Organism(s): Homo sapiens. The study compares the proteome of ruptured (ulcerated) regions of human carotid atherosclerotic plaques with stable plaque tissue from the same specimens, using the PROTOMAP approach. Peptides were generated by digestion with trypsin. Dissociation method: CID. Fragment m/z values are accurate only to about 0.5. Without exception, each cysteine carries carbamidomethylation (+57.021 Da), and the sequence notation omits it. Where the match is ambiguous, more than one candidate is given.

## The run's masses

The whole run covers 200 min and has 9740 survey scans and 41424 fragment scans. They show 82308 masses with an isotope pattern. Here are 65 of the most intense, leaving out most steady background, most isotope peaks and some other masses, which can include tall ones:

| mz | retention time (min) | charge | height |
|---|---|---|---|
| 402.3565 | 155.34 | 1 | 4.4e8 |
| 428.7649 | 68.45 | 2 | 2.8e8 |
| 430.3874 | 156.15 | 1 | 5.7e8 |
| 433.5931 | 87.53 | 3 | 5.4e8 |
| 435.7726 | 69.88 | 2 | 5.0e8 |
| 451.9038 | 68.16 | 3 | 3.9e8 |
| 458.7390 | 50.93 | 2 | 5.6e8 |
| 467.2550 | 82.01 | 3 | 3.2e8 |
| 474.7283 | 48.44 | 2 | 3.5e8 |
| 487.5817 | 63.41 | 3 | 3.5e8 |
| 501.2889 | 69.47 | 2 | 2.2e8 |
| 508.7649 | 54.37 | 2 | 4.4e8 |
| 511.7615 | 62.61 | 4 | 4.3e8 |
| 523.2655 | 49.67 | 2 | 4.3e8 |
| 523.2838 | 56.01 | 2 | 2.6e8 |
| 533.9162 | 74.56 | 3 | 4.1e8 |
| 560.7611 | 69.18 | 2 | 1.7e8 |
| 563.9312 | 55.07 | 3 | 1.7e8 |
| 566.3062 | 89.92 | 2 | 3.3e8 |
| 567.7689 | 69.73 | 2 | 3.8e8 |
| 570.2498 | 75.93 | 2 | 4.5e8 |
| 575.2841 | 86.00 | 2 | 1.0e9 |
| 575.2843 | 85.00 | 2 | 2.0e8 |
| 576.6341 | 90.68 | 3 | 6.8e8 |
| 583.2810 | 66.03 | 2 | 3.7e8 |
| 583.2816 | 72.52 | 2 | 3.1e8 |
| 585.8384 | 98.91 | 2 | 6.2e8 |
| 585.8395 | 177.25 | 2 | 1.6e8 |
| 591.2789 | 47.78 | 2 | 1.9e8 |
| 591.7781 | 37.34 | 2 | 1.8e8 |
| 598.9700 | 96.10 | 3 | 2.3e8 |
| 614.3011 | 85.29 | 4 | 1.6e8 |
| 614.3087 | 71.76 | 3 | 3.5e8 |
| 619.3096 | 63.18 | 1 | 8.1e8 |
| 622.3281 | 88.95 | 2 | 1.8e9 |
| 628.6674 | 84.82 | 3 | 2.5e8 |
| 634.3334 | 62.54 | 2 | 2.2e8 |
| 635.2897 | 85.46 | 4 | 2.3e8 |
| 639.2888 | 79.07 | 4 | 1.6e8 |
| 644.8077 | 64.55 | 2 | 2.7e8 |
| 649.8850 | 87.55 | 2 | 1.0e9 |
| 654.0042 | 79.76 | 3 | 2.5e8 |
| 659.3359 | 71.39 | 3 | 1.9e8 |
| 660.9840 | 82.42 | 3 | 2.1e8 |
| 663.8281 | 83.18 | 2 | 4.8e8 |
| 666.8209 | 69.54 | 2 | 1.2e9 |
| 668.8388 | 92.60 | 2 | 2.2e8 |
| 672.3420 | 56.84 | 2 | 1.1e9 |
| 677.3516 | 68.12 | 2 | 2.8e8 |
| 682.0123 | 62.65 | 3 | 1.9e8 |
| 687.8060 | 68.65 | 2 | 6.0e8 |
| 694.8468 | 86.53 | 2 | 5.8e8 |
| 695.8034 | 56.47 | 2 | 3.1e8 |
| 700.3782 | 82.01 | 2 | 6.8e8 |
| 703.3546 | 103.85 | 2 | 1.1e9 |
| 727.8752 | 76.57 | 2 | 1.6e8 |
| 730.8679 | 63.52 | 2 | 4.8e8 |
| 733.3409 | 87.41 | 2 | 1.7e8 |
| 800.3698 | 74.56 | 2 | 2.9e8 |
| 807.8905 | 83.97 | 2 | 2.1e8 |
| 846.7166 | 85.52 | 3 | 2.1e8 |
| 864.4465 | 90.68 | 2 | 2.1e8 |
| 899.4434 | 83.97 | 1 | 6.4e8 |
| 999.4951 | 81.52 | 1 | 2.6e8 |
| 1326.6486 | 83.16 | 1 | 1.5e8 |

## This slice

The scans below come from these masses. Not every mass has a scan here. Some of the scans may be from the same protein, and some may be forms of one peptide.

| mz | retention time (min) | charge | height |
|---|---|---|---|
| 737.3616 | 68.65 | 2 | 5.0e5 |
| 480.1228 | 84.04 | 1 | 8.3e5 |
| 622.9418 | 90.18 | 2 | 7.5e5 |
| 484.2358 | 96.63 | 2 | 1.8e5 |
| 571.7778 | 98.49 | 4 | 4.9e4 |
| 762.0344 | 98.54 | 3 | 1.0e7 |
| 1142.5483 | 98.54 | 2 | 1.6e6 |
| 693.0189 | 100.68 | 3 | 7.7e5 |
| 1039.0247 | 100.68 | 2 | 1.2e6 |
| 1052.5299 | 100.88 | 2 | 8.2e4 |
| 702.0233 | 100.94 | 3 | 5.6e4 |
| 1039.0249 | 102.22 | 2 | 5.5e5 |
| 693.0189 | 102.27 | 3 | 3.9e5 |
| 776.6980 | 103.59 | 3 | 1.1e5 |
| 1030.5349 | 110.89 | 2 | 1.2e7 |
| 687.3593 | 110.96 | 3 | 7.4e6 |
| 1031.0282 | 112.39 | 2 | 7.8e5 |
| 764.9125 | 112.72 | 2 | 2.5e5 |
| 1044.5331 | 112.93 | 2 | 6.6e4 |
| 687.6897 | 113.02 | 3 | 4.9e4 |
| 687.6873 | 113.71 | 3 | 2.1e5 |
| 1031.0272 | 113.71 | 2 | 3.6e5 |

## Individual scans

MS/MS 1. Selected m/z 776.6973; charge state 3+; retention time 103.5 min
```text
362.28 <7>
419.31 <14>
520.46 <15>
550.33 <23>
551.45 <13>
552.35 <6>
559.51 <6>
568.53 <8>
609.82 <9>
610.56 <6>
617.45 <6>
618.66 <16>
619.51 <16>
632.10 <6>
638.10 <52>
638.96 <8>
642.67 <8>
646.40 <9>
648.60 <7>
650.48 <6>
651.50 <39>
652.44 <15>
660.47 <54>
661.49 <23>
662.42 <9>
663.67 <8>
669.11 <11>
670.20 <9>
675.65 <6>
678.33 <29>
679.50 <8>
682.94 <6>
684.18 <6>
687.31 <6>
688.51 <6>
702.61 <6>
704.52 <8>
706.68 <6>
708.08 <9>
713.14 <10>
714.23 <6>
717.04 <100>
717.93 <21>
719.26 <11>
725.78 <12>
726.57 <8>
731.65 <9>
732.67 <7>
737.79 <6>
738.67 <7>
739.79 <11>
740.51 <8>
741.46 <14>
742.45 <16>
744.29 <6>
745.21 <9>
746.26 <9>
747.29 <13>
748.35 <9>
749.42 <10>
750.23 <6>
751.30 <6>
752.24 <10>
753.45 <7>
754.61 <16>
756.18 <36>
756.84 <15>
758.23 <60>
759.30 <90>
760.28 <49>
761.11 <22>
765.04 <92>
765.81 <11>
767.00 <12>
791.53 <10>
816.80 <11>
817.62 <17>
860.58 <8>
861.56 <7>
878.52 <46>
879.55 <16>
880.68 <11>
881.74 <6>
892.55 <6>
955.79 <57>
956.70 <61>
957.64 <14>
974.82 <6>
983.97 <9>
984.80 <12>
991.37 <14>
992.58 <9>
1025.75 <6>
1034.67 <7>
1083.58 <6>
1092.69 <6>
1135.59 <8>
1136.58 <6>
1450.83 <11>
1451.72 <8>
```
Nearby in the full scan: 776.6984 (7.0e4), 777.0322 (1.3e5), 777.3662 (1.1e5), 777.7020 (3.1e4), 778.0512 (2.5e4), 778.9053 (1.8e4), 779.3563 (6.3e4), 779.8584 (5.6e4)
Best match: [+27.9949]-M[+15.9949]QTDKPFDQTTISLQMGTNK (prob. 85%) or none of these (prob. 15%)
Peak assignments:
362.28 → y3
419.31 → y4
550.33 → y5
568.53 → b9^2
609.82 → b10-H2O^2
678.33 → y6
679.50 → y6 13C
717.04 → b12-H2O^2
719.26 → y13^2
725.78 → b12^2
745.21 → b6
791.53 → y7
878.52 → y8
879.55 → y8 13C
892.55 → b7
955.79 → b16^2
983.97 → b17^2
1034.67 → b18^2
1092.69 → y10
1135.59 → b9
1136.58 → b9 13C
1450.83 → b12
1451.72 → b12 13C

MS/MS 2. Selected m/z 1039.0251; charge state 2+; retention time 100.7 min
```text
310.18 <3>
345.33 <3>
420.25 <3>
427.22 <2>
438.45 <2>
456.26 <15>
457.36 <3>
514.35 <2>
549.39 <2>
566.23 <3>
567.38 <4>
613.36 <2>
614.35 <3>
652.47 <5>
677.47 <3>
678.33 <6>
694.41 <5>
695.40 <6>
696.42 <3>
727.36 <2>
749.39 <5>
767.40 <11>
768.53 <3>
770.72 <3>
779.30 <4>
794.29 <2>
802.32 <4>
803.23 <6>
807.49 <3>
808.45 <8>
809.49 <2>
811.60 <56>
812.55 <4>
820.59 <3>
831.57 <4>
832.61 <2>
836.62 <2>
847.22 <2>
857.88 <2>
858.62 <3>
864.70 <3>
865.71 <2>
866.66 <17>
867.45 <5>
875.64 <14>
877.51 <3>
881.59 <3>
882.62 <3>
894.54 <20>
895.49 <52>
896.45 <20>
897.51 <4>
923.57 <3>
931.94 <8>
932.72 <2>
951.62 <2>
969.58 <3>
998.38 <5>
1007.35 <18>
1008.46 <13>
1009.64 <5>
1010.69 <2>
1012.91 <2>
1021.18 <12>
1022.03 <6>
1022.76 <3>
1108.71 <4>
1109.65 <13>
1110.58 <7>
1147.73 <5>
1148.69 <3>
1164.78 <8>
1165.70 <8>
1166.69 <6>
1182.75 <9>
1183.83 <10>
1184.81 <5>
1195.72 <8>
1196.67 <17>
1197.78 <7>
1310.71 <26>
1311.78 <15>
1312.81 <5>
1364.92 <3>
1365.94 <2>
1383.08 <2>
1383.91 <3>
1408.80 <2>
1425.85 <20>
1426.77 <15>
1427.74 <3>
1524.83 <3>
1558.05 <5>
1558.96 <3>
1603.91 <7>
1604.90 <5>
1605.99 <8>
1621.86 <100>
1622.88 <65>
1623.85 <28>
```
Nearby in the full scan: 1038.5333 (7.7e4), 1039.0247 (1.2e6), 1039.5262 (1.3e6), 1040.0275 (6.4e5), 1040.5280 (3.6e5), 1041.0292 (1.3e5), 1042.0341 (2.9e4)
Best match: LTLQPVDNSTISLQM[+15.9949]GTN[+0.9840]K (prob. 90%)
Peak assignments:
345.33 → y3-H2O
420.25 → y4
438.45 → b4-H2O
456.26 → b4
457.36 → b4 13C
549.39 → y5-H2O
567.38 → y5
652.47 → b6
677.47 → y6-H2O
678.33 → y6-NH3
695.40 → y6
696.42 → y6 13C
767.40 → b7
768.53 → b7 13C
808.45 → y7
809.49 → y7 13C
811.60 → y15^2
866.66 → y16-H2O^2
875.64 → y16^2
877.51 → y8-H2O
881.59 → b8
895.49 → y8
896.45 → y8 13C
931.94 → y17^2
951.62 → b9-NH3
1109.65 → y10
1110.58 → y10 13C
1164.78 → b11-H2O
1182.75 → b11
1196.67 → y11
1197.78 → y11 13C
1310.71 → y12
1311.78 → y12 13C
1425.85 → y13
1426.77 → y13 13C
1524.83 → y14
1603.91 → y15-H2O
1621.86 → y15
1622.88 → y15 13C

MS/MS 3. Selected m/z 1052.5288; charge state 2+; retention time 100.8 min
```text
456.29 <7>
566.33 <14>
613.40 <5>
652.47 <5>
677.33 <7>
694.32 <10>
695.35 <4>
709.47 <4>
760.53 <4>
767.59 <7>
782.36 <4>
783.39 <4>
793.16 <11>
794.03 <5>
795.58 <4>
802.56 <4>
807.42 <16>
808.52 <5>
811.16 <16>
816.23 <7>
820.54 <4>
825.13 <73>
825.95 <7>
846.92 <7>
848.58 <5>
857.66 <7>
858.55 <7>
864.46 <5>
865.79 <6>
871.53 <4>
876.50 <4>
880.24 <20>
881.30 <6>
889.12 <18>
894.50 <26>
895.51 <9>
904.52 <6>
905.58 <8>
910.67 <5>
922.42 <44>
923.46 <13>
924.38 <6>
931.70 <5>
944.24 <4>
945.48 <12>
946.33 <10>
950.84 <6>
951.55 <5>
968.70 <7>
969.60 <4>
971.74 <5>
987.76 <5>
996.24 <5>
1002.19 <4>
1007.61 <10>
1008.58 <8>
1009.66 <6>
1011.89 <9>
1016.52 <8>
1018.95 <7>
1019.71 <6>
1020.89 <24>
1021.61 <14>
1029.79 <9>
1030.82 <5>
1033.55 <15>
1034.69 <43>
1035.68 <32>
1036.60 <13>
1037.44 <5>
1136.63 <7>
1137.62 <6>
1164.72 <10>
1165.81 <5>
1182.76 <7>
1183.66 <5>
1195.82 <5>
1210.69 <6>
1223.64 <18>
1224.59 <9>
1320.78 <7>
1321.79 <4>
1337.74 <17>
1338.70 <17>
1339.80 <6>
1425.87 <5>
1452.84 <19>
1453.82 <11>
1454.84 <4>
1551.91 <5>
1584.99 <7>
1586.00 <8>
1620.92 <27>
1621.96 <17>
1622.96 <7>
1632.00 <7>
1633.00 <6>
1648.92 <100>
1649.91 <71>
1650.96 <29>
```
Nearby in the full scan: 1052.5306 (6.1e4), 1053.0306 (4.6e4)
Compared with scan 2, the neutral mass is about 27.01 Da heavier. Recurring here: scan 2's b4, b6, b7 and b11. Moved by the same mass: scan 2's y8 to 922.42, y10 to 1136.63, y11 to 1223.64, y12 to 1337.74, y13 to 1452.84.
Best match: LTLQPVDNSTIS[+27.9949]LQM[+15.9949]GTNK (prob. 90%)
Peak assignments:
456.29 → b4
566.33 → y5
652.47 → b6
677.33 → y6-NH3
694.32 → y6
695.35 → y6 13C
767.59 → b7
807.42 → y7
808.52 → y7 13C
825.13 → y15^2
864.46 → b8-NH3
880.24 → y16-H2O^2
889.12 → y16^2
904.52 → y8-H2O
922.42 → y8
923.46 → y8 13C
945.48 → y17^2
951.55 → b9-NH3
968.70 → b9
969.60 → b9 13C
1136.63 → y10
1137.62 → y10 13C
1164.72 → b11-H2O
1182.76 → b11
1183.66 → b11 13C
1223.64 → y11
1224.59 → y11 13C
1320.78 → y12-NH3
1321.79 → y12-NH3 13C
1337.74 → y12
1338.70 → y12 13C
1452.84 → y13
1453.82 → y13 13C
1551.91 → y14
1648.92 → y15
1649.91 → y15 13C

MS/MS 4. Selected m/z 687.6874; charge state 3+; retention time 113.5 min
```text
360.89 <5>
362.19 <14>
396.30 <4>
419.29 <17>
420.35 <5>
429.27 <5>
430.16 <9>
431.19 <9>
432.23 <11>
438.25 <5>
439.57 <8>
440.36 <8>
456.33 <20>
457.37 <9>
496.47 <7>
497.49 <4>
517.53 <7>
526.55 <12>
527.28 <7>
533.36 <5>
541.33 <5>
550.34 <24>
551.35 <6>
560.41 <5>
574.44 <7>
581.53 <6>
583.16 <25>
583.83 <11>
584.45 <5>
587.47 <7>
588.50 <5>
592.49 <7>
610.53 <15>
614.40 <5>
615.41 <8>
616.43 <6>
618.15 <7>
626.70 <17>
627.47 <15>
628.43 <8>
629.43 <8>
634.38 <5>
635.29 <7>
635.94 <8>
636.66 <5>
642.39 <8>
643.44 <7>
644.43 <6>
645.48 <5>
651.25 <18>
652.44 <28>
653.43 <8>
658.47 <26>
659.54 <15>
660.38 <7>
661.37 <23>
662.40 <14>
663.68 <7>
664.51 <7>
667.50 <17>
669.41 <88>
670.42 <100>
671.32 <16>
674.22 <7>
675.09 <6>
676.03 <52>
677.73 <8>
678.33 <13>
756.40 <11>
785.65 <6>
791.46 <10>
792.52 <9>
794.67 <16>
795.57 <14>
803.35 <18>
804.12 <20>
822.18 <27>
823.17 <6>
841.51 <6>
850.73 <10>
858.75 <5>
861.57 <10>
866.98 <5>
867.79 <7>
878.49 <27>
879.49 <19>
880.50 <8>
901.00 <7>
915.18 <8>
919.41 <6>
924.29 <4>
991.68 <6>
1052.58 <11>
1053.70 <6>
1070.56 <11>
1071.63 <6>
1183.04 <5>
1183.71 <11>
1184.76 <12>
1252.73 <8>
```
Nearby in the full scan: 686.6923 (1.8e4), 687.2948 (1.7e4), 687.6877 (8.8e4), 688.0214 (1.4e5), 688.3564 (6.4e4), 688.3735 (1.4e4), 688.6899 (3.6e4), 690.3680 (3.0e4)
Relative to scan 2, the neutral mass is about 16.00 Da lighter. Shared peaks include scan 2's b4 and b6. Shifted by that mass, divided by the ion's charge: scan 2's y15^2 to 803.35.
Best match: LTLQPVDN[+0.9840]STISLQMGTNK (prob. 90%)
Peak assignments:
362.19 → y3
419.29 → y4
420.35 → y4 13C
456.33 → b4
496.47 → y9^2
550.34 → y5
551.35 → y5 13C
635.94 → b12^2
652.44 → b6
653.43 → b6 13C
661.37 → y6-NH3
678.33 → y6
756.40 → b14^2
791.46 → y7
803.35 → y15^2
822.18 → b15^2
850.73 → b16^2
878.49 → y8
879.49 → y8 13C
901.00 → b17^2
915.18 → y17-H2O^2
991.68 → y9
1052.58 → b10-H2O
1053.70 → b10-H2O 13C
1070.56 → b10
1071.63 → b10 13C
1183.71 → b11

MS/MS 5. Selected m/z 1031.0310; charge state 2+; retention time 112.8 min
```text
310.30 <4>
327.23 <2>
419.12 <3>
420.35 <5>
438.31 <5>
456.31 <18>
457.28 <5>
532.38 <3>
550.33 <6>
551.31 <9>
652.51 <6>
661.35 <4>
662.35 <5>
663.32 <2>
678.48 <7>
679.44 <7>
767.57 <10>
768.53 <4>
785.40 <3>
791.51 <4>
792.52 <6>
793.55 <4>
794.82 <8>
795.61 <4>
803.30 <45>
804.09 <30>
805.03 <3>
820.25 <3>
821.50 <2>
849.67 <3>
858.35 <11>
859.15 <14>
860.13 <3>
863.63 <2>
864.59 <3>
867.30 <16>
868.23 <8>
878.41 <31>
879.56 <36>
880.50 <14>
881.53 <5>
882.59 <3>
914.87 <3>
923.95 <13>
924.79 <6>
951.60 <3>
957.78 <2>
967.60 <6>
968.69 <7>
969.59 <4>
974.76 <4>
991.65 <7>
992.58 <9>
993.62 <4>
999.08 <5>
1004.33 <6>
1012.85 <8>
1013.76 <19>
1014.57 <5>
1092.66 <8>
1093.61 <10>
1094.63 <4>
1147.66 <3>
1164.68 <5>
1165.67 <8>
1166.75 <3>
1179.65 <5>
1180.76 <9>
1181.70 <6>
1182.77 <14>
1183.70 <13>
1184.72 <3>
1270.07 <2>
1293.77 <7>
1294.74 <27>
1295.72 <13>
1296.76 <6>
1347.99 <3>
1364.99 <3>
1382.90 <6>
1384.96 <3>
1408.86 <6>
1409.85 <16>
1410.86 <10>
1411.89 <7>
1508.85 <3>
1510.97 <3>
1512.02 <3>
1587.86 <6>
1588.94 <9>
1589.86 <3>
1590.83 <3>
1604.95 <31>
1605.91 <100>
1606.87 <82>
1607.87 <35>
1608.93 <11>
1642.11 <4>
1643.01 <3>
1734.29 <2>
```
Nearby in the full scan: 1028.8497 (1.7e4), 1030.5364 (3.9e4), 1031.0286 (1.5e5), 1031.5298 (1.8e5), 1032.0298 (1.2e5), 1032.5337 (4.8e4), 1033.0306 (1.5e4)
The same neutral mass as scan 4, in a different charge state. A modification may sit on another residue here, which would move the fragments between the two sites. Shared peaks include that scan's b4, b6 and y15^2.
Best match: LTLQPVDNSTISLQMGTN[+0.9840]K (prob. 90%) or LTLQPVDNSTISLQ[+0.9840]MGTNK (prob. 5%)
Peak assignments for the first candidate:
310.30 → b3-H2O
420.35 → y4
438.31 → b4-H2O
456.31 → b4
457.28 → b4 13C
551.31 → y5
652.51 → b6
661.35 → y6-H2O
662.35 → y6-NH3
663.32 → y6-NH3 13C
679.44 → y6
767.57 → b7
768.53 → b7 13C
792.52 → y7
793.55 → y7 13C
803.30 → y15^2
863.63 → b8-H2O
864.59 → b8-NH3
879.56 → y8
880.50 → y8 13C
923.95 → y17^2
951.60 → b9-NH3
968.69 → b9
969.59 → b9 13C
992.58 → y9
993.62 → y9 13C
1093.61 → y10
1094.63 → y10 13C
1164.68 → b11-H2O
1165.67 → b11-NH3
1166.75 → b11-NH3 13C
1180.76 → y11
1181.70 → y11 13C
1182.77 → b11
1183.70 → b11 13C
1294.74 → y12
1295.72 → y12 13C
1382.90 → b13
1409.85 → y13
1410.86 → y13 13C
1508.85 → y14
1510.97 → b14
1512.02 → b14 13C
1587.86 → y15-H2O
1588.94 → y15-NH3
1589.86 → y15-NH3 13C
1605.91 → y15
1606.87 → y15 13C
1642.11 → b15
1643.01 → b15 13C

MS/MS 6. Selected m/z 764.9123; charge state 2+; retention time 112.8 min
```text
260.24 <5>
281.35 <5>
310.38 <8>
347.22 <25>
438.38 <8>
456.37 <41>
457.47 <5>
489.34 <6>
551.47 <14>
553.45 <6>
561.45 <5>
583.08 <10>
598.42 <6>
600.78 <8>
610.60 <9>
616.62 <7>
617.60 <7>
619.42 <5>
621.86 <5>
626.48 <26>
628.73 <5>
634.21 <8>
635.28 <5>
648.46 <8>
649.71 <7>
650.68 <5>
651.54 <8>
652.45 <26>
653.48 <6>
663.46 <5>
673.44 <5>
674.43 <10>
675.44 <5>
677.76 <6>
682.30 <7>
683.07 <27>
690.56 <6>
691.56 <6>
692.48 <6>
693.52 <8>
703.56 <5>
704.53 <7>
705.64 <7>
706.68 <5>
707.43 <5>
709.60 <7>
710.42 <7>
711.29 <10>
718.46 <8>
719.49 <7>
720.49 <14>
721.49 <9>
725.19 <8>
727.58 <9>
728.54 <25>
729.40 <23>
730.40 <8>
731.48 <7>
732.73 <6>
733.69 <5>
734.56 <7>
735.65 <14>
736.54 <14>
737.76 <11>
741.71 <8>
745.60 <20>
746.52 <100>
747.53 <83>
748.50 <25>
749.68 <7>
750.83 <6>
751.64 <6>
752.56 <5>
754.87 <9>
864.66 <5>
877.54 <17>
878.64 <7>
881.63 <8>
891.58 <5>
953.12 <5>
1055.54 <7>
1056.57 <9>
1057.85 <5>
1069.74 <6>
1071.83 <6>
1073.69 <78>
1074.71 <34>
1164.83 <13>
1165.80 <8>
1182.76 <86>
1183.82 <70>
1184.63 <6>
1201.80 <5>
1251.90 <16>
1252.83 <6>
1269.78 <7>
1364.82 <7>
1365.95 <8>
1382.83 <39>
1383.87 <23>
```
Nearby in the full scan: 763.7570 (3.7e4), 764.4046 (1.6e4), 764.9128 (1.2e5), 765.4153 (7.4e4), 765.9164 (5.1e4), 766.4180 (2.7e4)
Compared with scan 5, this peptide measures about 532.24 Da lighter. The peaks in common include that scan's b4, b6, b11 and b13. Moved by the same mass: that scan's y7 to 260.24 (y2 here), y8 to 347.22 (y3 here), y10 to 561.45 (y5 here), y11 to 648.46 (y6 here), y13 to 877.54 (y8 here).
Best match: LTLQPVDNSTISLQ (prob. 99%)
Peak assignments:
260.24 → y2
310.38 → b3-H2O
347.22 → y3
438.38 → b4-H2O
456.37 → b4
457.47 → b4 13C
553.45 → b5
561.45 → y5
648.46 → y6
652.45 → b6
653.48 → b6 13C
877.54 → y8
878.64 → y8 13C
881.63 → b8
1055.54 → y10-H2O
1056.57 → y10-NH3
1069.74 → b10
1073.69 → y10
1074.71 → y10 13C
1182.76 → b11
1183.82 → b11 13C
1201.80 → y11
1269.78 → b12
1364.82 → b13-H2O
1382.83 → b13
1383.87 → b13 13C

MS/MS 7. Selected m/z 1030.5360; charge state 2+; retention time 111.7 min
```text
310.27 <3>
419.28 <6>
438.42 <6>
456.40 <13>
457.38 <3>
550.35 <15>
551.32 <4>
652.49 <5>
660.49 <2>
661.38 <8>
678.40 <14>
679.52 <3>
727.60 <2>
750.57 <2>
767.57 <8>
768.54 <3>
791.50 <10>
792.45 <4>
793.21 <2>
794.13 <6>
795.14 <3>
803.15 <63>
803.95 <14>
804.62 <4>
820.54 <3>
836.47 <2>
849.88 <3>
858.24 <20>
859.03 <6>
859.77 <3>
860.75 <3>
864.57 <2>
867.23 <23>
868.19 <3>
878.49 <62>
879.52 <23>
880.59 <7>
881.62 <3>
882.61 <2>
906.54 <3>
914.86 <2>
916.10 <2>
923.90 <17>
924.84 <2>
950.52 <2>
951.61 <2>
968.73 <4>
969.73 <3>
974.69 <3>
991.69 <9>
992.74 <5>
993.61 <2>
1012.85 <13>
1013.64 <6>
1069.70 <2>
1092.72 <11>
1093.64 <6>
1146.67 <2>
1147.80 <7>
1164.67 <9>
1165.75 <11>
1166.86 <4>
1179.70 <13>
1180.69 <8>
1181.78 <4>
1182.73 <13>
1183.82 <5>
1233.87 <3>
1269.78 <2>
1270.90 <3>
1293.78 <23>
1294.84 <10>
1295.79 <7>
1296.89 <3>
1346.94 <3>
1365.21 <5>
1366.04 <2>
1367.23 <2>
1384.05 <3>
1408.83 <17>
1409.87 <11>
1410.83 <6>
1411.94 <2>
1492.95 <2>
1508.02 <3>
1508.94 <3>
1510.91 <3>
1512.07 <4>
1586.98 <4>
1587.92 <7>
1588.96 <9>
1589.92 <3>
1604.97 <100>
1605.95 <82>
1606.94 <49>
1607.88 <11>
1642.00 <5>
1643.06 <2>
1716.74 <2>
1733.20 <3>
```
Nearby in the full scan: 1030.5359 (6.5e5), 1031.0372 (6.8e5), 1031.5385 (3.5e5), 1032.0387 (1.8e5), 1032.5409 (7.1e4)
Against scan 4, the neutral mass is about 0.98 Da lighter. Recurring here: that scan's b6, y4, y5, y6, y7, y8, y9 and y15^2.
Best match: LTLQPVDNSTISLQMGTNK (prob. 99%)
Peak assignments:
310.27 → b3-H2O
419.28 → y4
438.42 → b4-H2O
456.40 → b4
457.38 → b4 13C
550.35 → y5
551.32 → y5 13C
652.49 → b6
660.49 → y6-H2O
661.38 → y6-NH3
678.40 → y6
679.52 → y6 13C
750.57 → b7-NH3
767.57 → b7
768.54 → b7 13C
791.50 → y7
792.45 → y7 13C
803.15 → y15^2
858.24 → y16-H2O^2
864.57 → b8-NH3
867.23 → y16^2
878.49 → y8
879.52 → y8 13C
923.90 → y17^2
950.52 → b9-H2O
968.73 → b9
969.73 → b9 13C
991.69 → y9
992.74 → y9 13C
1069.70 → b10
1092.72 → y10
1093.64 → y10 13C
1164.67 → b11-H2O
1165.75 → b11-NH3
1166.86 → b11-NH3 13C
1179.70 → y11
1180.69 → y11 13C
1182.73 → b11
1183.82 → b11 13C
1269.78 → b12
1293.78 → y12
1294.84 → y12 13C
1408.83 → y13
1409.87 → y13 13C
1492.95 → b14-H2O
1510.91 → b14
1587.92 → y15-NH3
1604.97 → y15
1605.95 → y15 13C
1642.00 → b15
1643.06 → b15 13C

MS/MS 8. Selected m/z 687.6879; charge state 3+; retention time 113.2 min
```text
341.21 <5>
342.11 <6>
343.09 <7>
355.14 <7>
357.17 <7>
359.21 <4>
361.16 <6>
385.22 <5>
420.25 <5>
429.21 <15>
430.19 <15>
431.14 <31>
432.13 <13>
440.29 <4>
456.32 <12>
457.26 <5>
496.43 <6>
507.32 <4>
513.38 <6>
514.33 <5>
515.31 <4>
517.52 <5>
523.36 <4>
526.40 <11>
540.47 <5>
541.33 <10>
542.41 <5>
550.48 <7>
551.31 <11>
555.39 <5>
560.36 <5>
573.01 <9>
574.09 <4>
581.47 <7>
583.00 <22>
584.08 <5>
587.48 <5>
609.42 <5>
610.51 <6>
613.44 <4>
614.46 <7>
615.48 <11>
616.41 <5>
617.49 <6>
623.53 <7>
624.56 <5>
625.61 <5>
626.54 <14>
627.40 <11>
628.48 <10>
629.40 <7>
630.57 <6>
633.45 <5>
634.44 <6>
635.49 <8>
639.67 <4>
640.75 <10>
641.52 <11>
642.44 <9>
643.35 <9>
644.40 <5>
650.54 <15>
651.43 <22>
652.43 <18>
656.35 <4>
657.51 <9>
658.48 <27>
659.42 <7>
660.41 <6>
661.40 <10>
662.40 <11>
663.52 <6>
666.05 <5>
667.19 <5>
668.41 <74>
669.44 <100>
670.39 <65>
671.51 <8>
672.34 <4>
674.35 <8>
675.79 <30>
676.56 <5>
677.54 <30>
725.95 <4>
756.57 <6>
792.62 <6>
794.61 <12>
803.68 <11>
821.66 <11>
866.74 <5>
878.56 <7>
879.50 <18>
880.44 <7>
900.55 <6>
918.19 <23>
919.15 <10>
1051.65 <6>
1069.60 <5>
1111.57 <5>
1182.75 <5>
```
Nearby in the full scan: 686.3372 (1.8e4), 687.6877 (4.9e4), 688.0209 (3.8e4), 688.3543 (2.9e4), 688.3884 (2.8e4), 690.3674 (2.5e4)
Same neutral mass as scan 5, at another charge and at about the same time. Shared peaks include that scan's b4, b11, y4, y5, y8 and y15^2.
Best match: LTLQPVDNSTISLQMGTN[+0.9840]K (prob. 70%) or none of these (prob. 30%)
Peak assignments:
420.25 → y4
456.32 → b4
457.26 → b4 13C
526.40 → b10-H2O^2
551.31 → y5
583.00 → b11-H2O^2
626.54 → b12-H2O^2
661.40 → y6-H2O
662.40 → y6-NH3
663.52 → y6-NH3 13C
794.61 → y15-H2O^2
803.68 → y15^2
821.66 → b15^2
879.50 → y8
880.44 → y8 13C
1069.60 → b10
1182.75 → b11

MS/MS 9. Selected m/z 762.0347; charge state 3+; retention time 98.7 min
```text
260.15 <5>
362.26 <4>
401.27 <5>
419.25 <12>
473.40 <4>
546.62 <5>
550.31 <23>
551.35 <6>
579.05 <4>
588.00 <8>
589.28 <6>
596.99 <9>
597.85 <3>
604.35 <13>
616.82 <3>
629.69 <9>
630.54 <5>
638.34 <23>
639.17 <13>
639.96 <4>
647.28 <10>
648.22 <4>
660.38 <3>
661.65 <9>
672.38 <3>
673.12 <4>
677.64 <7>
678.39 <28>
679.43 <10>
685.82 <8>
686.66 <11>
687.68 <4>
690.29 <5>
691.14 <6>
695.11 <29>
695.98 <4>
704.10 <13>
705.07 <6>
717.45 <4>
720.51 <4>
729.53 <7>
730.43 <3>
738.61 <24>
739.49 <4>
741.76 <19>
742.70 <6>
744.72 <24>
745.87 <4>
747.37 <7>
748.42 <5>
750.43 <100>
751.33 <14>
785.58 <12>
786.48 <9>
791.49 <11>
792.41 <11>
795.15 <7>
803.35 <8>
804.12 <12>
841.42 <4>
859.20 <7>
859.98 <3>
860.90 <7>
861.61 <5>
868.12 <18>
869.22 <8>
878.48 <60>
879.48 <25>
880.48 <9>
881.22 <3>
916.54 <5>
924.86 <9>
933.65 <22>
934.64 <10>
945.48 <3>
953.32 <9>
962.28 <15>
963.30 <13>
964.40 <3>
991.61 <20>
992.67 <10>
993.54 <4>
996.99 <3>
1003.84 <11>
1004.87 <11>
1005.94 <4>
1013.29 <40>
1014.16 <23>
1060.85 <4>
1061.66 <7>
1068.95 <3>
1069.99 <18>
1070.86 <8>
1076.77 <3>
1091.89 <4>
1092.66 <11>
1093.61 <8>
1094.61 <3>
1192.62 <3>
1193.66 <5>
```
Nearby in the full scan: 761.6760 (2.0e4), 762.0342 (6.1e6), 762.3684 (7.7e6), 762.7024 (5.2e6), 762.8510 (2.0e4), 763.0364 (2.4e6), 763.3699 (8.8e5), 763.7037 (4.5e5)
Compared with scan 1, this peptide measures about 43.99 Da lighter. Shared peaks include scan 1's y3, y4, y5, y6, y7, y8 and y10. Shifted by that mass, divided by the ion's charge: that scan's b12^2 to 704.10, b16^2 to 933.65.
Best match: MQTDKPFDQTTISLQMGTNK (prob. 99%)
Peak assignments:
260.15 → b2
362.26 → y3
401.27 → y4-H2O
419.25 → y4
550.31 → y5
551.35 → y5 13C
596.99 → b10^2
604.35 → b5
638.34 → b11-H2O^2
647.28 → b11^2
660.38 → y6-H2O
661.65 → y12^2
678.39 → y6
679.43 → y6 13C
695.11 → b12-H2O^2
704.10 → b12^2
738.61 → b13-H2O^2
747.37 → b13^2
791.49 → y7
804.12 → b14^2
868.12 → b15^2
878.48 → y8
879.48 → y8 13C
933.65 → b16^2
945.48 → b8-H2O
962.28 → b17^2 or y17^2
991.61 → y9
992.67 → y9 13C
1013.29 → y18^2
1069.99 → b19^2
1092.66 → y10
1093.61 → y10 13C
1192.62 → b10
1193.66 → y11

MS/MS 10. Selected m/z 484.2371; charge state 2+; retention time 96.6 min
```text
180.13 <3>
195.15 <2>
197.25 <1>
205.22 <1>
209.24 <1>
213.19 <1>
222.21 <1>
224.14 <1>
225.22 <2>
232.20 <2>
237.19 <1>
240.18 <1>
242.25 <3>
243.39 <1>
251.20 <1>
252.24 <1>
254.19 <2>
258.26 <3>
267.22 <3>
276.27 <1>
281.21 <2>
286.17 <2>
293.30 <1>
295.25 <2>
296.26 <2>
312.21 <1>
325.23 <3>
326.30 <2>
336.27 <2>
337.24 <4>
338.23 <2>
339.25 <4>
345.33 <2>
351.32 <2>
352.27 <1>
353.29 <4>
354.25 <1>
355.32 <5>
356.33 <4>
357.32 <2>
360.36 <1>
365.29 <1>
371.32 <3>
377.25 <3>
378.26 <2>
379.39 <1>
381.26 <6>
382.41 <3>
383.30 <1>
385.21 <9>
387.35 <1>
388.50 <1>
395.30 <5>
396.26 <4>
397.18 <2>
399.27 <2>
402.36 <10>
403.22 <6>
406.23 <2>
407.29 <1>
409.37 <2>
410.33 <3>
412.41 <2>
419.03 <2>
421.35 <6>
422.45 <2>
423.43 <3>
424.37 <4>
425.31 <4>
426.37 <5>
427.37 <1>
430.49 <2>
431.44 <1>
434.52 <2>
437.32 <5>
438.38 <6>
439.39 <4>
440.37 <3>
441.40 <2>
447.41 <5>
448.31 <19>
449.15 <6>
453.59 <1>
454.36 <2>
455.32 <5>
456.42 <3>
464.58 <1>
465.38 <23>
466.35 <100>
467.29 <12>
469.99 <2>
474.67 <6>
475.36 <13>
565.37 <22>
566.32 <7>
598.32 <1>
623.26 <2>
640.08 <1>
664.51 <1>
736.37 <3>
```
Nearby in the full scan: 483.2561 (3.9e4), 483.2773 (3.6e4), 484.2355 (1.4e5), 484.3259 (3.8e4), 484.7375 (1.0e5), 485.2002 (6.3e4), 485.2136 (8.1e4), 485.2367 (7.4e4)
Best match: [+27.9949]-GMSVYGLGR (prob. 30%) or GMS[+27.9949]VYGLGR (prob. 5%) or none of these (prob. 65%)
Peak assignments for the first candidate:
232.20 → y2
286.17 → b3-H2O
385.21 → b4-H2O or y4-NH3
402.36 → y4
475.36 → precursor-H2O^2
565.37 → y5
736.37 → b7

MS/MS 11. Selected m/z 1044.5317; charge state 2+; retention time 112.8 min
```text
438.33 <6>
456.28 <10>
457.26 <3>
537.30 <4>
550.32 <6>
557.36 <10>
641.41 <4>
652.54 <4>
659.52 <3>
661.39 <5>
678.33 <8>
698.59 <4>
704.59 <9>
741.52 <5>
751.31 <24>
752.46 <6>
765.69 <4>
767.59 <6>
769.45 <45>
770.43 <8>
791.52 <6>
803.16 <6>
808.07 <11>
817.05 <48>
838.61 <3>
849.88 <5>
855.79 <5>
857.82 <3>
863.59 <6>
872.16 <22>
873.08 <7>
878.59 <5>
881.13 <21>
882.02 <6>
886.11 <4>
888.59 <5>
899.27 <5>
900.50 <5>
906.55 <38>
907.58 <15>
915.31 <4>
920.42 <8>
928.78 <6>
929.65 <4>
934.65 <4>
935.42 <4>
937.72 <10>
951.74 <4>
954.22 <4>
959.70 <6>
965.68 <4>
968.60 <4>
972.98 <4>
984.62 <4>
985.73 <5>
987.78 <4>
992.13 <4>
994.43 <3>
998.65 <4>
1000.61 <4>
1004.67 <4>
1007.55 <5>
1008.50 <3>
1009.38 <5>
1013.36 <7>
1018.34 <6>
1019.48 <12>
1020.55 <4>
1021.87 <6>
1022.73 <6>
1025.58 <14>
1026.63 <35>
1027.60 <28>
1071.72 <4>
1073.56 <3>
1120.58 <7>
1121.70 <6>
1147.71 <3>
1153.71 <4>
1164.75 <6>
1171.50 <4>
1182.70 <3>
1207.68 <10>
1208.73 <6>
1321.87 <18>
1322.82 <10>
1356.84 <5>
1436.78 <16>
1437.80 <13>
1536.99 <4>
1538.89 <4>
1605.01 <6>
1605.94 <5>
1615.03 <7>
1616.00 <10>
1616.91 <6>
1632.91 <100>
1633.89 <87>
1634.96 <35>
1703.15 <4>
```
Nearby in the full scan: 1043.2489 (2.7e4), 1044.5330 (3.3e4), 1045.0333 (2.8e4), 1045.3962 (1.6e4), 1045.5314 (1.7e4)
Compared with scan 3, the neutral mass is about 15.99 Da lighter. Recurring here: scan 3's b4, b6, b7, b9 and b11. Shifted by that mass: that scan's y5 to 550.32, y6 to 678.33, y7 to 791.52, y8 to 906.55, y10 to 1120.58.
Best match: LTLQPVDNSTIS[+27.9949]LQMGTNK (prob. 90%)
Peak assignments:
438.33 → b4-H2O
456.28 → b4
457.26 → b4 13C
550.32 → y5
652.54 → b6
678.33 → y6
767.59 → b7
791.52 → y7
808.07 → y15-H2O^2
817.05 → y15^2
863.59 → b8-H2O
872.16 → y16-H2O^2
881.13 → y16^2
888.59 → y8-H2O
906.55 → y8
907.58 → y8 13C
937.72 → y17^2
968.60 → b9
1019.48 → y9
1020.55 → y9 13C
1120.58 → y10
1121.70 → y10 13C
1164.75 → b11-H2O
1182.70 → b11
1207.68 → y11
1208.73 → y11 13C
1321.87 → y12
1322.82 → y12 13C
1436.78 → y13
1437.80 → y13 13C
1538.89 → b14
1616.00 → y15-NH3
1616.91 → y15-NH3 13C
1632.91 → y15
1633.89 → y15 13C

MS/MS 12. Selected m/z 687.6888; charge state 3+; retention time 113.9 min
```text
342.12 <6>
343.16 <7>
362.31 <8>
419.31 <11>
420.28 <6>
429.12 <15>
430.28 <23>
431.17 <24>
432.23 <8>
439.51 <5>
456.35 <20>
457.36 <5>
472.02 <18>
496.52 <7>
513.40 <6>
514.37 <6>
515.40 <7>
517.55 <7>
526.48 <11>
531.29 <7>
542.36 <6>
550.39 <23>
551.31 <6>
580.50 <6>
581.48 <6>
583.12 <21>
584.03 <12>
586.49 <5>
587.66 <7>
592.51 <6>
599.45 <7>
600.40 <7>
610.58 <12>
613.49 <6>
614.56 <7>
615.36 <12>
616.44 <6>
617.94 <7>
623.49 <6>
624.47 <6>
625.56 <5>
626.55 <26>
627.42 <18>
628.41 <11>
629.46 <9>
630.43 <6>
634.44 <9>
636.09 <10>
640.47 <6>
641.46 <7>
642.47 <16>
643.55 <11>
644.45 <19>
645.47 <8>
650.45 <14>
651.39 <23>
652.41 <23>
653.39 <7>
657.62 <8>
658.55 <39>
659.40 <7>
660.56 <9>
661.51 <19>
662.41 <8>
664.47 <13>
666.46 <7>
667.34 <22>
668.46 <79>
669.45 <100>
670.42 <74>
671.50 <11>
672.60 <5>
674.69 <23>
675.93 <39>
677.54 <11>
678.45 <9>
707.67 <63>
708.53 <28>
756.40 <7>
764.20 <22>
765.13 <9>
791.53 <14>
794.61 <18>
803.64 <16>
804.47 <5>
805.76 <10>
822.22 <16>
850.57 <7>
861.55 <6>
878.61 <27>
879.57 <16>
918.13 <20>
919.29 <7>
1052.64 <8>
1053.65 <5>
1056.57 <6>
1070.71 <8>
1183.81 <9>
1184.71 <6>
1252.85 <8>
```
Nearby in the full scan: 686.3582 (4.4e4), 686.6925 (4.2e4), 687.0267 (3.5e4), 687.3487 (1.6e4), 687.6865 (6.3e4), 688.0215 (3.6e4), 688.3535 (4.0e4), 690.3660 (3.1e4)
The same neutral mass as scan 5, at another charge. A modification may sit on another residue here, which would move the fragments between the two sites. Shared peaks include scan 5's b4, b6 and y15^2.
Best match: LTLQPVDN[+0.9840]STISLQMGTNK (prob. 90%)
Peak assignments:
362.31 → y3
419.31 → y4
456.35 → b4
457.36 → b4 13C
496.52 → y9^2
550.39 → y5
551.31 → y5 13C
592.51 → b11^2
634.44 → b6-H2O
636.09 → b12^2
652.41 → b6
653.39 → b6 13C
791.53 → y7
803.64 → y15^2
822.22 → b15^2
850.57 → b16^2
878.61 → y8
879.57 → y8 13C
1052.64 → b10-H2O
1053.65 → b10-H2O 13C
1070.71 → b10
1183.81 → b11
1184.71 → b11 13C

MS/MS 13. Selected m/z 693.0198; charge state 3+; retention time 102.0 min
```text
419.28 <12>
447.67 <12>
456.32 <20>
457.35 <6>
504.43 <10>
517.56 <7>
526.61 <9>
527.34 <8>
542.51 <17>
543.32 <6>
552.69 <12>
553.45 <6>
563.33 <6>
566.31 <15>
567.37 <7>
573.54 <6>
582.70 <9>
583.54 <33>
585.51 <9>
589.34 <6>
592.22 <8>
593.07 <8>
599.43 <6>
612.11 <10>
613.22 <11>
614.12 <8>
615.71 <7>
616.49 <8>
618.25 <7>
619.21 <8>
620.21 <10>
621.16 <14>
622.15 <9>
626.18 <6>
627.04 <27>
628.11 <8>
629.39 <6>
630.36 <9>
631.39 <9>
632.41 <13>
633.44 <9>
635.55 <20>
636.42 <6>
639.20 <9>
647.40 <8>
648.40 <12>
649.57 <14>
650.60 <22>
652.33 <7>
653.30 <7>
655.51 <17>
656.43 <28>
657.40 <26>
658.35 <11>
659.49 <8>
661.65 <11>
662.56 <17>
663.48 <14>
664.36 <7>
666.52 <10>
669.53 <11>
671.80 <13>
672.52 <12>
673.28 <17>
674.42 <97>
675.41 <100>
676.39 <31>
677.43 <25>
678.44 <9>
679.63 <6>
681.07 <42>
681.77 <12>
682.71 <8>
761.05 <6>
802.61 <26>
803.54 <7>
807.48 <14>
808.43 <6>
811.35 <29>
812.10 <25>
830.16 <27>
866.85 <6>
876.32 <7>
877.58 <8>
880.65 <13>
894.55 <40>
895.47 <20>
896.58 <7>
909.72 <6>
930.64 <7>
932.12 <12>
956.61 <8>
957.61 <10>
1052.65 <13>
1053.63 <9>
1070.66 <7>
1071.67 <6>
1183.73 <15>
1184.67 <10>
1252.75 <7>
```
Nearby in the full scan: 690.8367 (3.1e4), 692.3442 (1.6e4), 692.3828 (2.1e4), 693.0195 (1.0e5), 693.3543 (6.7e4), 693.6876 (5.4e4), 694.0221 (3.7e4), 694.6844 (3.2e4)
The same neutral mass as scan 2, in a different charge state. A modification may sit on another residue here, which would move the fragments between the two sites. Recurring here: that scan's b4, b6 and y17^2.
Best match: LTLQPVDN[+0.9840]STISLQM[+15.9949]GTNK (prob. 85%) or none of these (prob. 15%)
Peak assignments:
419.28 → y4
456.32 → b4
457.35 → b4 13C
504.43 → y9^2
566.31 → y5
567.37 → y5 13C
583.54 → b11-H2O^2
652.33 → b6
807.48 → y7
808.43 → y7 13C
830.16 → b15^2
894.55 → y8
895.47 → y8 13C
932.12 → y17^2
1070.66 → b10
1183.73 → b11
1184.67 → b11 13C
1252.75 → b12-H2O

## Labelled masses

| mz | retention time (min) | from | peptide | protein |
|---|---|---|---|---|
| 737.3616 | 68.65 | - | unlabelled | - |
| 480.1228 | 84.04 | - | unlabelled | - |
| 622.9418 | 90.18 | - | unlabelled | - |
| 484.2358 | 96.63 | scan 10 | [+27.9949]-GMSVYGLGR (only a guess) | CNN3, if the peptide is right |
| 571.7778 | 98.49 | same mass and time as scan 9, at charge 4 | MQTDKPFDQTTISLQMGTNK | CNN3 |
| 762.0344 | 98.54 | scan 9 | MQTDKPFDQTTISLQMGTNK | CNN3 |
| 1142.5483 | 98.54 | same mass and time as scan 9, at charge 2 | MQTDKPFDQTTISLQMGTNK | CNN3 |
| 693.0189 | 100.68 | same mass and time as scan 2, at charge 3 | LTLQPVDNSTISLQM[+15.9949]GTN[+0.9840]K | CNN3 |
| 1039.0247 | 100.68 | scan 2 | LTLQPVDNSTISLQM[+15.9949]GTN[+0.9840]K | CNN3 |
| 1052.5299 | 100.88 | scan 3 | LTLQPVDNSTIS[+27.9949]LQM[+15.9949]GTNK | CNN3 |
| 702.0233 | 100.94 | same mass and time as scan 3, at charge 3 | LTLQPVDNSTIS[+27.9949]LQM[+15.9949]GTNK | CNN3 |
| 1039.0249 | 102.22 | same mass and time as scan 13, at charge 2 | LTLQPVDN[+0.9840]STISLQM[+15.9949]GTNK | CNN3 |
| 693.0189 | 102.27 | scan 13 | LTLQPVDN[+0.9840]STISLQM[+15.9949]GTNK | CNN3 |
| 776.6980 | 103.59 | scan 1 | [+27.9949]-M[+15.9949]QTDKPFDQTTISLQMGTNK | CNN3 |
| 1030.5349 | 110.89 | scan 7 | LTLQPVDNSTISLQMGTNK | CNN3 |
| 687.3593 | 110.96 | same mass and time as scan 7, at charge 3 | LTLQPVDNSTISLQMGTNK | CNN3 |
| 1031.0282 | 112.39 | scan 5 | LTLQPVDNSTISLQMGTN[+0.9840]K (site uncertain) | CNN3 |
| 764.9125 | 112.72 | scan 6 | LTLQPVDNSTISLQ | CNN3 |
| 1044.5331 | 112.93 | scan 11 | LTLQPVDNSTIS[+27.9949]LQMGTNK | CNN3 |
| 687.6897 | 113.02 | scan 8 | LTLQPVDNSTISLQMGTN[+0.9840]K (uncertain) | CNN3, if the peptide is right |
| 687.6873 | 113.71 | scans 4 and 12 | LTLQPVDN[+0.9840]STISLQMGTNK | CNN3 |
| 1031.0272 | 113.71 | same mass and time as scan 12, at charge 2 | LTLQPVDN[+0.9840]STISLQMGTNK | CNN3 |

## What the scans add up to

- Scans 1, 2, 3, 4, 5, 6, 7, 9, 11, 12 and 13: 3 peptides of Calponin-3 (CNN3, Q15417). These scans cover residues 193-212 and 233-251 of its 329 residues. Scans 8 and 10 may belong here too.